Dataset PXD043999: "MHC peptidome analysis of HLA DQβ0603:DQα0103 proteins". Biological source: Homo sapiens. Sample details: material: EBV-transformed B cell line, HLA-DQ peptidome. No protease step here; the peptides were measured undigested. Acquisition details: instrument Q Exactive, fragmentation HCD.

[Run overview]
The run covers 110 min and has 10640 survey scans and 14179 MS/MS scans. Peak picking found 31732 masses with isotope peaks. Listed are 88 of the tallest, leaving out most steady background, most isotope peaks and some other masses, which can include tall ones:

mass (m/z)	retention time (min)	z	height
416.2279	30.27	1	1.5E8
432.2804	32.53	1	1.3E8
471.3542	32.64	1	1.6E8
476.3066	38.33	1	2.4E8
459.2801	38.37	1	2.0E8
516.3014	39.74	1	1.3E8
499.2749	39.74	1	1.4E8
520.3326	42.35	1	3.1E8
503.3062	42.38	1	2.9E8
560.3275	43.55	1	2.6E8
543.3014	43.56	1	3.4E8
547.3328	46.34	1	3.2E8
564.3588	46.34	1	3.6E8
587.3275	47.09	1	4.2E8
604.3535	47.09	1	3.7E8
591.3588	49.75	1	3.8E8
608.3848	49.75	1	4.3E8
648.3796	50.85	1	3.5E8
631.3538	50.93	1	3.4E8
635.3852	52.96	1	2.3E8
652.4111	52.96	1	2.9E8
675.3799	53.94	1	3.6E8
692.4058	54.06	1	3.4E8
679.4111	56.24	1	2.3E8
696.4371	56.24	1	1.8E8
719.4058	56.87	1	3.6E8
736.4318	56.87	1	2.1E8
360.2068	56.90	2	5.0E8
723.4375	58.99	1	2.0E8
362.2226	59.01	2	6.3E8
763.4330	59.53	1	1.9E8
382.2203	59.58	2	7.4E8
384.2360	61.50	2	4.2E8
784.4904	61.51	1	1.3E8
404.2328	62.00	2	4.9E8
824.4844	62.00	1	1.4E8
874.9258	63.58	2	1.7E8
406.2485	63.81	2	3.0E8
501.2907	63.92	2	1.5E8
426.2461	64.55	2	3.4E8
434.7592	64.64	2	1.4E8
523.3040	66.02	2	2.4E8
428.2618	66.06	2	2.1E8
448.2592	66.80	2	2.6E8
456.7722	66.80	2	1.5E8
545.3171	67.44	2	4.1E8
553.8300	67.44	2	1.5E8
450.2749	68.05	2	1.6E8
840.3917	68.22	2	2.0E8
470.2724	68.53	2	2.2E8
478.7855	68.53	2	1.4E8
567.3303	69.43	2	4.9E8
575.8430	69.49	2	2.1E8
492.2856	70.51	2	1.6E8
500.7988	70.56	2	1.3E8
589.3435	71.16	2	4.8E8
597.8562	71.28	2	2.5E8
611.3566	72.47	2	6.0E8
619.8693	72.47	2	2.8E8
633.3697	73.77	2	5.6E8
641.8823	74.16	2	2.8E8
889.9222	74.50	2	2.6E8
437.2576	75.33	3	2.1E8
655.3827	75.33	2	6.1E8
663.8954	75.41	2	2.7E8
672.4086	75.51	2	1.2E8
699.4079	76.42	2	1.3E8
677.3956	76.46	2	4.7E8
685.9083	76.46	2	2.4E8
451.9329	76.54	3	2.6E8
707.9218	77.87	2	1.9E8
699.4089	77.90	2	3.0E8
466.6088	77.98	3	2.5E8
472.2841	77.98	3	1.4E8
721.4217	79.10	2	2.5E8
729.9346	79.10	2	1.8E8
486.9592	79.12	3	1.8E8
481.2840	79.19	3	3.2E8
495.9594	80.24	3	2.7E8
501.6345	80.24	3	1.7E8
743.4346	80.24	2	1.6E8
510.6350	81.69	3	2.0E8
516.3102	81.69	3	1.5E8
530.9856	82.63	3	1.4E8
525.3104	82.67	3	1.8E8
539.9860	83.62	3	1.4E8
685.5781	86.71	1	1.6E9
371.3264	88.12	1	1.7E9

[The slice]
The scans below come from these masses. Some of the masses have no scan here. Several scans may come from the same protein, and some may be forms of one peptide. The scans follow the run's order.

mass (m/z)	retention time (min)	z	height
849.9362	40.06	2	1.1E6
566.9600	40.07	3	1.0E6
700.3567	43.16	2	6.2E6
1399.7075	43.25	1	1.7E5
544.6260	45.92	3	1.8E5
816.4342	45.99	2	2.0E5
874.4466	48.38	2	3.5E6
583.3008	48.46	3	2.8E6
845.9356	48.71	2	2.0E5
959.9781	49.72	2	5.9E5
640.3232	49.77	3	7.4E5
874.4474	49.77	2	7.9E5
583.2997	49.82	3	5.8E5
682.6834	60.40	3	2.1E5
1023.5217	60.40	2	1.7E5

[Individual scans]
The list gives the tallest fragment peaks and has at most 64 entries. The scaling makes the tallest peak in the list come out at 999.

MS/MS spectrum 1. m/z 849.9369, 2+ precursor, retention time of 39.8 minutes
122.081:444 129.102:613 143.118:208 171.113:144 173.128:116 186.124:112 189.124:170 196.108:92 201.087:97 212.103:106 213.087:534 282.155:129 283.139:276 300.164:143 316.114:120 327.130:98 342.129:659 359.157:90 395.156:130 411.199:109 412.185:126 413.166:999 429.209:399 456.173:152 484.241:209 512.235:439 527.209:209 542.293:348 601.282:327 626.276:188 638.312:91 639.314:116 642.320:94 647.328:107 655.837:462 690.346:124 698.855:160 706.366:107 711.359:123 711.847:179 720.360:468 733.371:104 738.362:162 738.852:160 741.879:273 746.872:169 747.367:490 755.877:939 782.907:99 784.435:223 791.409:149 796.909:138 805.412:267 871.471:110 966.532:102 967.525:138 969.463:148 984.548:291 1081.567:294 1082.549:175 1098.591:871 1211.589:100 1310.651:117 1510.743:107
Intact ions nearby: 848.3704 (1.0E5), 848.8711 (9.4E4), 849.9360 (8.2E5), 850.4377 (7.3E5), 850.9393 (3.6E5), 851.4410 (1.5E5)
Peaks accounted for: 189.124 y2 | 601.282 y6 | 300.164 b3 | 429.209 b4 | 542.293 b5 | 784.435 b7 | 871.471 b8 | 984.548 b9 | 1098.591 b10 | 655.837 b12^2 | 720.360 b13^2 | 1510.743 b14 | 755.877 b14^2 | 805.412 b15^2 | 171.113 y2-H2O | 282.155 b3-H2O | 283.139 b3-NH3 | 411.199 b4-H2O | 412.185 b4-NH3 | 639.314 b6-NH3 | 966.532 b9-H2O | 967.525 b9-NH3 | 1081.567 b10-NH3 | 647.328 b12-NH3^2 | 711.359 b13-H2O^2 | 711.847 b13-NH3^2 | 746.872 b14-H2O^2 | 747.367 b14-NH3^2 | 186.124 int. GK | 201.087 int. EA | 212.103 int. NP | 213.087 int. PD | 316.114 int. DEA | 327.130 int. NPD | 342.129 int. PDE | 413.166 int. PDEA | 456.173 int. NPDE | 512.235 int. PDEAV
Possible sequences: {"NGKELNKSINPDEAVA": 0.99}
From: Heat shock cognate 71 kDa protein (HSPA8, P11142) (or a close relative)

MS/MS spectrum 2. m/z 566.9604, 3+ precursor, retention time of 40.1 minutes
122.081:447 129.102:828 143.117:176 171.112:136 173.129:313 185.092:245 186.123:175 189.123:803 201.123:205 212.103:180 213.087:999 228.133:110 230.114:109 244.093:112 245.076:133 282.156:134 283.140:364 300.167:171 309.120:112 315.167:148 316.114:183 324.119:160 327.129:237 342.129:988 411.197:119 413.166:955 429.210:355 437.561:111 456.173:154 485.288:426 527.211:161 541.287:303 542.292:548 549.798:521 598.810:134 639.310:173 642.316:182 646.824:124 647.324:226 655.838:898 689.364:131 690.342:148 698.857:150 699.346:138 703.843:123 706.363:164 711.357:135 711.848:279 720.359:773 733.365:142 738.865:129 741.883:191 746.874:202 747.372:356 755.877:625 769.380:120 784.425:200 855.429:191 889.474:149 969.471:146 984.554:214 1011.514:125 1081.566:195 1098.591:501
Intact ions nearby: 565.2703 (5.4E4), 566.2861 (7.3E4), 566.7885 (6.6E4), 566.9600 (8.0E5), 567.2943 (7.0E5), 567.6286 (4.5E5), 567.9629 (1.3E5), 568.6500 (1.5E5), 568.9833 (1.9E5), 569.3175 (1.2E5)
The same neutral mass as scan 1, in a different charge state and at about the same time. Recurring here: scan 1's b5, b7, b9, b10, b12^2, b13^2, b14^2 and y2.
Peaks accounted for: 189.123 y2 | 300.167 b3 | 429.210 b4 | 542.292 b5 | 784.425 b7 | 984.554 b9 | 1098.591 b10 | 549.798 b10^2 | 655.838 b12^2 | 720.359 b13^2 | 755.877 b14^2 | 171.112 y2-H2O | 282.156 b3-H2O | 283.140 b3-NH3 | 411.197 b4-H2O | 639.310 b6-NH3 | 1081.566 b10-NH3 | 541.287 b10-NH3^2 | 647.324 b12-NH3^2 | 711.357 b13-H2O^2 | 711.848 b13-NH3^2 | 746.874 b14-H2O^2 | 747.372 b14-NH3^2 | 173.129 int. SI-CO | 185.092 int. PD-CO | 186.123 int. GK | 201.123 int. SI | 212.103 int. NP | 213.087 int. PD | 228.133 int. LN | 245.076 int. DE | 315.167 int. GKE | 316.114 int. DEA | 324.119 int. PDE-H2O | 327.129 int. NPD | 342.129 int. PDE | 413.166 int. PDEA | 456.173 int. NPDE
Possible sequences: {"NGKELNKSINPDEAVA": 0.99}
From: Heat shock cognate 71 kDa protein (HSPA8, P11142) (or a close relative)

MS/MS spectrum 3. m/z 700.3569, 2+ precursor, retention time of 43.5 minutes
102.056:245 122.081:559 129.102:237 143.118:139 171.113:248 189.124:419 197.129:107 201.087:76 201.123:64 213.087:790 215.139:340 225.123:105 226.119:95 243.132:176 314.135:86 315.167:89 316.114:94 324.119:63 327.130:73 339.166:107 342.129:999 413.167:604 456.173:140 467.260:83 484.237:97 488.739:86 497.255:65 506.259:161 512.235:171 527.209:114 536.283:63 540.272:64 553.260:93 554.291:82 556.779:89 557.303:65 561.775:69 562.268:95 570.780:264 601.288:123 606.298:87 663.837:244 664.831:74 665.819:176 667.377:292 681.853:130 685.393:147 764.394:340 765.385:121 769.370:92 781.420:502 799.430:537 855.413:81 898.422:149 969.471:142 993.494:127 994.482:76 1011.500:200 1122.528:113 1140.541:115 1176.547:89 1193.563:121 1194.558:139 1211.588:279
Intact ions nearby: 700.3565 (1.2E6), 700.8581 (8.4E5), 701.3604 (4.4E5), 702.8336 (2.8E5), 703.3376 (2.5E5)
Compared with scan 1, the neutral mass is about 299.16 Da lighter. Recurring here: scan 1's y2 and y6. Moved by the same mass, divided by the ion's charge: scan 1's b5 to 243.132 (b2 here), b9 to 685.393 (b6 here), b10 to 799.430 (b7 here), b12^2 to 506.259 (b9^2 here), b13^2 to 570.780 (b10^2 here).
Peaks accounted for: 189.124 y2 | 601.288 y6 | 243.132 b2 | 685.393 b6 | 799.430 b7 | 1011.500 b9 | 506.259 b9^2 | 1140.541 b10 | 570.780 b10^2 | 1211.588 b11 | 606.298 b11^2 | 171.113 y2-H2O | 898.422 y9-NH3 | 225.123 b2-H2O | 339.166 b3-H2O | 467.260 b4-H2O | 554.291 b5-H2O | 667.377 b6-H2O | 781.420 b7-H2O | 993.494 b9-H2O | 994.482 b9-NH3 | 497.255 b9-H2O^2 | 1122.528 b10-H2O | 561.775 b10-H2O^2 | 562.268 b10-NH3^2 | 1194.558 b11-NH3 | 102.056 a1 | 215.139 a2 | 201.087 int. EA | 201.123 int. SI | 213.087 int. PD | 315.167 int. SIN | 316.114 int. DEA | 324.119 int. PDE-H2O | 327.130 int. NPD | 342.129 int. PDE | 413.167 int. PDEA | 456.173 int. NPDE | 512.235 int. PDEAV
Possible sequences: {"ELNKSINPDEAVA": 0.99}
From: Heat shock cognate 71 kDa protein (HSPA8, P11142) (or a close relative)

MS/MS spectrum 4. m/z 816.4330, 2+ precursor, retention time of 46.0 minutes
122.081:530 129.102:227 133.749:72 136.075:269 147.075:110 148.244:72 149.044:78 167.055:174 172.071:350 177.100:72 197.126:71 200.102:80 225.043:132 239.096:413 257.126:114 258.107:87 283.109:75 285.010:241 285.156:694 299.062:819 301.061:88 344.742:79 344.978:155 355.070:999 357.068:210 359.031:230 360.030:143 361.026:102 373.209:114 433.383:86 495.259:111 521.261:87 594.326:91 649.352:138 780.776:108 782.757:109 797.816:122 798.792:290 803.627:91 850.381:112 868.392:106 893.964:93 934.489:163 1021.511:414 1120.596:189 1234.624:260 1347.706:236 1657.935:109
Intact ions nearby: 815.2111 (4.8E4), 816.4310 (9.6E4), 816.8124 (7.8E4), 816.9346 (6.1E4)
Peaks accounted for: 521.261 y5 | 649.352 y6 | 934.489 y9 | 1021.511 y10 | 1120.596 y11 | 1234.624 y12 | 1347.706 y13 | 172.071 b2 | 285.156 b3 | 495.259 b5-NH3 | 594.326 b6-NH3
Possible sequences: {"NGILNVSAVDKSTGKE": 0.99}
From: Heat shock cognate 71 kDa protein (HSPA8, P11142)

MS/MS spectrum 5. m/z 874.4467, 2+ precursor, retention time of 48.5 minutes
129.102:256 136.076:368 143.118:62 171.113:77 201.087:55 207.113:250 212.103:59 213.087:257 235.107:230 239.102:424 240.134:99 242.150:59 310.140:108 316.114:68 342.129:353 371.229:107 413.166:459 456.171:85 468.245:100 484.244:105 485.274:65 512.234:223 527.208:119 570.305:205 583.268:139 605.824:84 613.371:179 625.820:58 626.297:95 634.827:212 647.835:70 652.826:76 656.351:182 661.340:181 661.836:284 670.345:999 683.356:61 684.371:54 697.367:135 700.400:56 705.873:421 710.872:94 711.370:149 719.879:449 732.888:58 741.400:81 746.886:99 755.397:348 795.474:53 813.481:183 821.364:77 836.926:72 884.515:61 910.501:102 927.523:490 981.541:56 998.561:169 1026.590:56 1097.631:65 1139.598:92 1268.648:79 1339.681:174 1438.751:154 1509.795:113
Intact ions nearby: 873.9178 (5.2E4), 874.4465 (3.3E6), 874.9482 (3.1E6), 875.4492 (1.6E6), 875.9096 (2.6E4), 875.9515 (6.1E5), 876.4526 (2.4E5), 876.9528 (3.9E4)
Peaks accounted for: 239.102 y2 | 310.140 y3 | 821.364 y8 | 371.229 b3 | 485.274 b4 | 613.371 b5 | 700.400 b6 | 813.481 b7 | 927.523 b8 | 1139.598 b10 | 570.305 b10^2 | 1268.648 b11 | 634.827 b11^2 | 1339.681 b12 | 670.345 b12^2 | 1438.751 b13 | 719.879 b13^2 | 1509.795 b14 | 755.397 b14^2 | 836.926 b15^2 | 240.134 b2-H2O | 468.245 b4-NH3 | 795.474 b7-H2O | 910.501 b8-NH3 | 625.820 b11-H2O^2 | 661.340 b12-H2O^2 | 661.836 b12-NH3^2 | 710.872 b13-H2O^2 | 711.370 b13-NH3^2 | 746.886 b14-NH3^2 | 143.118 int. AV-CO | 171.113 int. AV | 201.087 int. EA | 207.113 int. AY-CO | 212.103 int. NP | 213.087 int. PD | 235.107 int. AY | 242.150 int. AVA | 316.114 int. DEA | 342.129 int. PDE | 413.166 int. PDEA | 456.171 int. NPDE | 512.234 int. PDEAV | 583.268 int. PDEAVA | 136.076 imm Y
Possible sequences: {"KELNKSINPDEAVAYG": 0.99}
From: Heat shock cognate 71 kDa protein (HSPA8, P11142) (or a close relative)

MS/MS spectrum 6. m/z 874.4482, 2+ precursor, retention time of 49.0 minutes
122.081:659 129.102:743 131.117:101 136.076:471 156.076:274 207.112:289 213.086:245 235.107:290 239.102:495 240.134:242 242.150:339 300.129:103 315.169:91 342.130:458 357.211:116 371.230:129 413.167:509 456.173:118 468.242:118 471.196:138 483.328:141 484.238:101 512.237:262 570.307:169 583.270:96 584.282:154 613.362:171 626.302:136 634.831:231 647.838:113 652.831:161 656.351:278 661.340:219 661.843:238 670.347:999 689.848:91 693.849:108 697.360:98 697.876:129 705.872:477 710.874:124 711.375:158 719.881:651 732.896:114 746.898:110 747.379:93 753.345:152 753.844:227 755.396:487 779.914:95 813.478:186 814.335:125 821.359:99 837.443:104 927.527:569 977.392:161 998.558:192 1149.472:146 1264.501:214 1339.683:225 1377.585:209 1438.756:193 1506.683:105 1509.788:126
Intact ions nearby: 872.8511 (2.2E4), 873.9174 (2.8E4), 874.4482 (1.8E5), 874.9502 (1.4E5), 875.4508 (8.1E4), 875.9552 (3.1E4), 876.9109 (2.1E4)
The same precursor as scan 5. Shared peaks include that scan's b12, b12^2, b13, b13^2, b14, b14^2, y2 and y8.
Peaks accounted for: 239.102 y2 | 821.359 y8 | 371.230 b3 | 613.362 b5 | 813.478 b7 | 927.527 b8 | 570.307 b10^2 | 634.831 b11^2 | 1339.683 b12 | 670.347 b12^2 | 1438.756 b13 | 719.881 b13^2 | 1509.788 b14 | 755.396 b14^2 | 240.134 b2-H2O | 468.242 b4-NH3 | 661.340 b12-H2O^2 | 710.874 b13-H2O^2 | 711.375 b13-NH3^2 | 207.112 int. AY-CO | 213.086 int. PD | 235.107 int. AY | 242.150 int. AVA | 315.169 int. SIN | 342.130 int. PDE | 413.167 int. PDEA | 456.173 int. NPDE | 512.237 int. PDEAV | 583.270 int. PDEAVA | 136.076 imm Y | 661.843 b12-H2O^2 M+1
Possible sequences: {"KELNKSINPDEAVAYG": 0.99}
From: Heat shock cognate 71 kDa protein (HSPA8, P11142) (or a close relative)

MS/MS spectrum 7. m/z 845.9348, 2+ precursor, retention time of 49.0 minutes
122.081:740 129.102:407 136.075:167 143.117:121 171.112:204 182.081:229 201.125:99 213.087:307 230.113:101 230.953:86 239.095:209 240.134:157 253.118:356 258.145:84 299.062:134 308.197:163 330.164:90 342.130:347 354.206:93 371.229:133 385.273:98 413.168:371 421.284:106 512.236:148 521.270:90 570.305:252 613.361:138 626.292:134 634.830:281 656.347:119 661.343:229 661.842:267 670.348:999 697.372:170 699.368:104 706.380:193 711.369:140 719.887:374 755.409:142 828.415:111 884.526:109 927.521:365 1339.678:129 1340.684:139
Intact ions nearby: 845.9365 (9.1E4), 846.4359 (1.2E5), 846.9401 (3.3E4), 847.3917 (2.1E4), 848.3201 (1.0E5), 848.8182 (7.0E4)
Compared with scan 5, the neutral mass is about 57.02 Da lighter. The peaks in common include that scan's b5, b8, b10^2, b11^2, b12, b12^2, b13^2 and b14^2. Shifted by that mass: that scan's y2 to 182.081 (y1 here), y3 to 253.118 (y2 here).
Peaks accounted for: 182.081 y1 | 253.118 y2 | 258.145 b2 | 371.229 b3 | 613.361 b5 | 927.521 b8 | 570.305 b10^2 | 634.830 b11^2 | 1339.678 b12 | 670.348 b12^2 | 719.887 b13^2 | 755.409 b14^2 | 240.134 b2-H2O | 354.206 b3-NH3 | 661.343 b12-H2O^2 | 661.842 b12-NH3^2 | 711.369 b13-NH3^2 | 143.117 int. AV-CO | 171.112 int. AV | 201.125 int. SI | 213.087 int. PD | 342.130 int. PDE | 413.168 int. PDEA | 512.236 int. PDEAV | 136.075 imm Y | 1340.684 b12 M+1
Possible sequences: {"KELNKSINPDEAVAY": 0.99}
From: Heat shock cognate 71 kDa protein (HSPA8, P11142) (or a close relative)

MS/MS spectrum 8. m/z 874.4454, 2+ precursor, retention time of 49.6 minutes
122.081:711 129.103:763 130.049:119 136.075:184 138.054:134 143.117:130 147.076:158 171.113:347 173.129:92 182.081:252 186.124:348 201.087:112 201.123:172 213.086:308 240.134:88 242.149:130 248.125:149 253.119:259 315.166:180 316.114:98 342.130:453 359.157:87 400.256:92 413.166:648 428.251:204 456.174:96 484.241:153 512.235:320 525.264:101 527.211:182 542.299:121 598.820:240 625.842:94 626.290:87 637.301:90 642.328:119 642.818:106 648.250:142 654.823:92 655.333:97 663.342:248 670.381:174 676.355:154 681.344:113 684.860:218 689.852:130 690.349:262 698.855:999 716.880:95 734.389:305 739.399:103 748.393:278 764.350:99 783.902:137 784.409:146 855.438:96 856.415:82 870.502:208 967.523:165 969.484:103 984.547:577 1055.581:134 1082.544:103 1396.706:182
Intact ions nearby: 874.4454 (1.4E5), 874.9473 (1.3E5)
Compared with scan 7, this peptide measures about 57.02 Da heavier. The peaks in common include that scan's y1 and y2. Shifted by that mass, divided by the ion's charge: scan 7's b2 to 315.166 (b3 here), b3 to 428.251 (b4 here), b5 to 670.381 (b6 here), b8 to 984.547 (b9 here), b10^2 to 598.820 (b11^2 here).
Peaks accounted for: 182.081 y1 | 253.119 y2 | 764.350 y7 | 186.124 b2 | 315.166 b3 | 428.251 b4 | 542.299 b5 | 670.381 b6 | 870.502 b8 | 984.547 b9 | 598.820 b11^2 | 663.342 b12^2 | 1396.706 b13 | 698.855 b13^2 | 748.393 b14^2 | 783.902 b15^2 | 525.264 b5-NH3 | 739.399 b7-H2O | 967.523 b9-NH3 | 654.823 b12-NH3^2 | 689.852 b13-H2O^2 | 690.349 b13-NH3^2 | 400.256 a4 | 143.117 int. AV-CO | 171.113 int. AV | 173.129 int. SI-CO | 201.087 int. EA | 201.123 int. SI | 213.086 int. PD | 242.149 int. AVA | 316.114 int. DEA | 342.130 int. PDE | 413.166 int. PDEA | 456.174 int. NPDE | 512.235 int. PDEAV | 136.075 imm Y | 784.409 b15^2 M+1
Possible sequences: {"GKELNKSINPDEAVAY": 0.99}
From: Heat shock cognate 71 kDa protein (HSPA8, P11142) (or a close relative)

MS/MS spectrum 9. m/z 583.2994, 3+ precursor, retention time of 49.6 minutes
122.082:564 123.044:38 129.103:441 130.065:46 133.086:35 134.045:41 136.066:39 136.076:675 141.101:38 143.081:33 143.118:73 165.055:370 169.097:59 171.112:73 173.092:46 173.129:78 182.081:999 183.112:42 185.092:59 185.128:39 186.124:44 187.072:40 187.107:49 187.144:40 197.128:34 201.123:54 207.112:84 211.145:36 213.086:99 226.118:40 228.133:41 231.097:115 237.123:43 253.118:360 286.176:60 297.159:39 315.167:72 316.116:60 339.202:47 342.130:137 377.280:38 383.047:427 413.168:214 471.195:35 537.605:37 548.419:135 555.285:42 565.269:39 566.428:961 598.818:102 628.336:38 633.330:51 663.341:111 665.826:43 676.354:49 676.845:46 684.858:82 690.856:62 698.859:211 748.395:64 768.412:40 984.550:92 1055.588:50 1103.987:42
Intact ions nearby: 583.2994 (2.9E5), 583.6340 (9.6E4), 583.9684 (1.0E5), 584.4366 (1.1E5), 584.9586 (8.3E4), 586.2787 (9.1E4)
Same neutral mass as scan 8, at another charge and at about the same time. Shared peaks include that scan's b3, b9, b11^2, b12^2, b13^2, b14^2, y1 and y2.
Peaks accounted for: 182.081 y1 | 253.118 y2 | 186.124 b2 | 315.167 b3 | 984.550 b9 | 598.818 b11^2 | 663.341 b12^2 | 698.859 b13^2 | 748.395 b14^2 | 169.097 b2-NH3 | 297.159 b3-H2O | 316.116 int. DEA | 342.130 int. PDE | 413.168 int. PDEA | 136.076 imm Y
Possible sequences: {"GKELNKSINPDEAVAY": 0.99}
From: Heat shock cognate 71 kDa protein (HSPA8, P11142) (or a close relative)

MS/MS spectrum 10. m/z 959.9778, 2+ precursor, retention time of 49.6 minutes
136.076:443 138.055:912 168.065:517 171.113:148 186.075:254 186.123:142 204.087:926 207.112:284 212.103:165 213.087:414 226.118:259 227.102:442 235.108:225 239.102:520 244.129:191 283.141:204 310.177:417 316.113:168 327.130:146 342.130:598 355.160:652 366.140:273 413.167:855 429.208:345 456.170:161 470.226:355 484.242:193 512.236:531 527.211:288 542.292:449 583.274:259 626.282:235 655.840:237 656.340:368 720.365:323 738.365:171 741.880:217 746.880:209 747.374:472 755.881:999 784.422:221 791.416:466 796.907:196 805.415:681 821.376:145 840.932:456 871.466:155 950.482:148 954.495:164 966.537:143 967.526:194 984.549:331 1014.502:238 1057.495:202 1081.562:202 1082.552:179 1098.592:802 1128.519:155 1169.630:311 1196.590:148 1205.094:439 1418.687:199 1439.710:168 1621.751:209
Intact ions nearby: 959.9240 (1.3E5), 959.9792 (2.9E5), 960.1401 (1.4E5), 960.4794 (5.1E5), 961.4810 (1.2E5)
Against scan 6, this peptide measures about 171.06 Da heavier. Recurring here: scan 6's y2 and y8. Moved by the same mass, divided by the ion's charge: that scan's b3 to 542.292 (b5 here), b5 to 784.422 (b7 here), b7 to 984.549 (b9 here), b8 to 1098.592 (b10 here), b10^2 to 655.840 (b12^2 here).
Peaks accounted for: 239.102 y2 | 821.376 y8 | 429.208 b4 | 542.292 b5 | 656.340 b6 | 784.422 b7 | 871.466 b8 | 984.549 b9 | 1098.592 b10 | 655.840 b12^2 | 1439.710 b13 | 720.365 b13^2 | 755.881 b14^2 | 805.415 b15^2 | 840.932 b16^2 | 283.141 b3-NH3 | 966.537 b9-H2O | 967.526 b9-NH3 | 1081.562 b10-NH3 | 746.880 b14-H2O^2 | 747.374 b14-NH3^2 | 796.907 b15-NH3^2 | 316.113 int. DEA | 327.130 int. NPD | 342.130 int. PDE | 413.167 int. PDEA | 456.170 int. NPDE | 512.236 int. PDEAV | 583.274 int. PDEAVA | 136.076 imm Y
Possible sequences: {"NGKELNKSINPDEAVAYG": 0.99}
From: Heat shock cognate 71 kDa protein (HSPA8, P11142) (or a close relative)

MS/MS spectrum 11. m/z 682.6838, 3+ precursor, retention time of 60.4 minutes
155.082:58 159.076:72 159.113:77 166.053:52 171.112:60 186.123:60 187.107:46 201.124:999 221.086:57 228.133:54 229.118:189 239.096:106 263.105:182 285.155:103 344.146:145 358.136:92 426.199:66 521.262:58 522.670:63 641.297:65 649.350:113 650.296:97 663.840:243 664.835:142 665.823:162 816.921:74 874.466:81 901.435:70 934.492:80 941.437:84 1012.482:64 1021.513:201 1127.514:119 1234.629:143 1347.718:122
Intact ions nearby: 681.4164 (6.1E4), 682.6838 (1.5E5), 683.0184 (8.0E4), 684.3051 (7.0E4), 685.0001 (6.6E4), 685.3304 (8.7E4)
Against scan 4, the neutral mass is about 414.18 Da heavier. The peaks in common include that scan's y5, y6, y9, y10, y12 and y13.
Peaks accounted for: 521.262 y5 | 649.350 y6 | 934.492 y9 | 1021.513 y10 | 1234.629 y12 | 1347.718 y13 | 229.118 b2 | 344.146 b3 | 201.124 a2 | 159.076 int. SA | 159.113 int. VS-CO | 171.112 int. GI | 186.123 int. GK | 187.107 int. VS | 228.133 int. LN | 285.155 int. NGI | 358.136 int. DANG
Possible sequences: {"DIDANGILNVSAVDKSTGKE": 0.90}
From: Heat shock cognate 71 kDa protein (HSPA8, P11142)

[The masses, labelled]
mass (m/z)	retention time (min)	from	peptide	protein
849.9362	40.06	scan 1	NGKELNKSINPDEAVA	HSPA8 (or a close relative)
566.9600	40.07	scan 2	NGKELNKSINPDEAVA	HSPA8 (or a close relative)
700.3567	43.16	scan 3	ELNKSINPDEAVA	HSPA8 (or a close relative)
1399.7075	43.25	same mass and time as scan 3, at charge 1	ELNKSINPDEAVA	HSPA8 (or a close relative)
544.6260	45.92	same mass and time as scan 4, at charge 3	NGILNVSAVDKSTGKE	HSPA8
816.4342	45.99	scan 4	NGILNVSAVDKSTGKE	HSPA8
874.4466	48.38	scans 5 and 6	KELNKSINPDEAVAYG	HSPA8 (or a close relative)
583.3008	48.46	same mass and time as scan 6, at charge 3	KELNKSINPDEAVAYG	HSPA8 (or a close relative)
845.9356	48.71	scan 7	KELNKSINPDEAVAY	HSPA8 (or a close relative)
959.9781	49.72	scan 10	NGKELNKSINPDEAVAYG	HSPA8 (or a close relative)
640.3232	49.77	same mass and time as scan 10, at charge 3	NGKELNKSINPDEAVAYG	HSPA8 (or a close relative)
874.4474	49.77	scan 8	GKELNKSINPDEAVAY	HSPA8 (or a close relative)
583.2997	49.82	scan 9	GKELNKSINPDEAVAY	HSPA8 (or a close relative)
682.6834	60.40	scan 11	DIDANGILNVSAVDKSTGKE	HSPA8
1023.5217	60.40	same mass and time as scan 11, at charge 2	DIDANGILNVSAVDKSTGKE	HSPA8

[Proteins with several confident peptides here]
- Scans 1, 2, 3, 4, 5, 6, 7, 8, 9, 10 and 11: 8 peptides of Heat shock cognate 71 kDa protein (HSPA8, P11142). These scans cover residues 355-372 and 479-498 of its 646 residues. 6 of the peptides could also come from a close relative.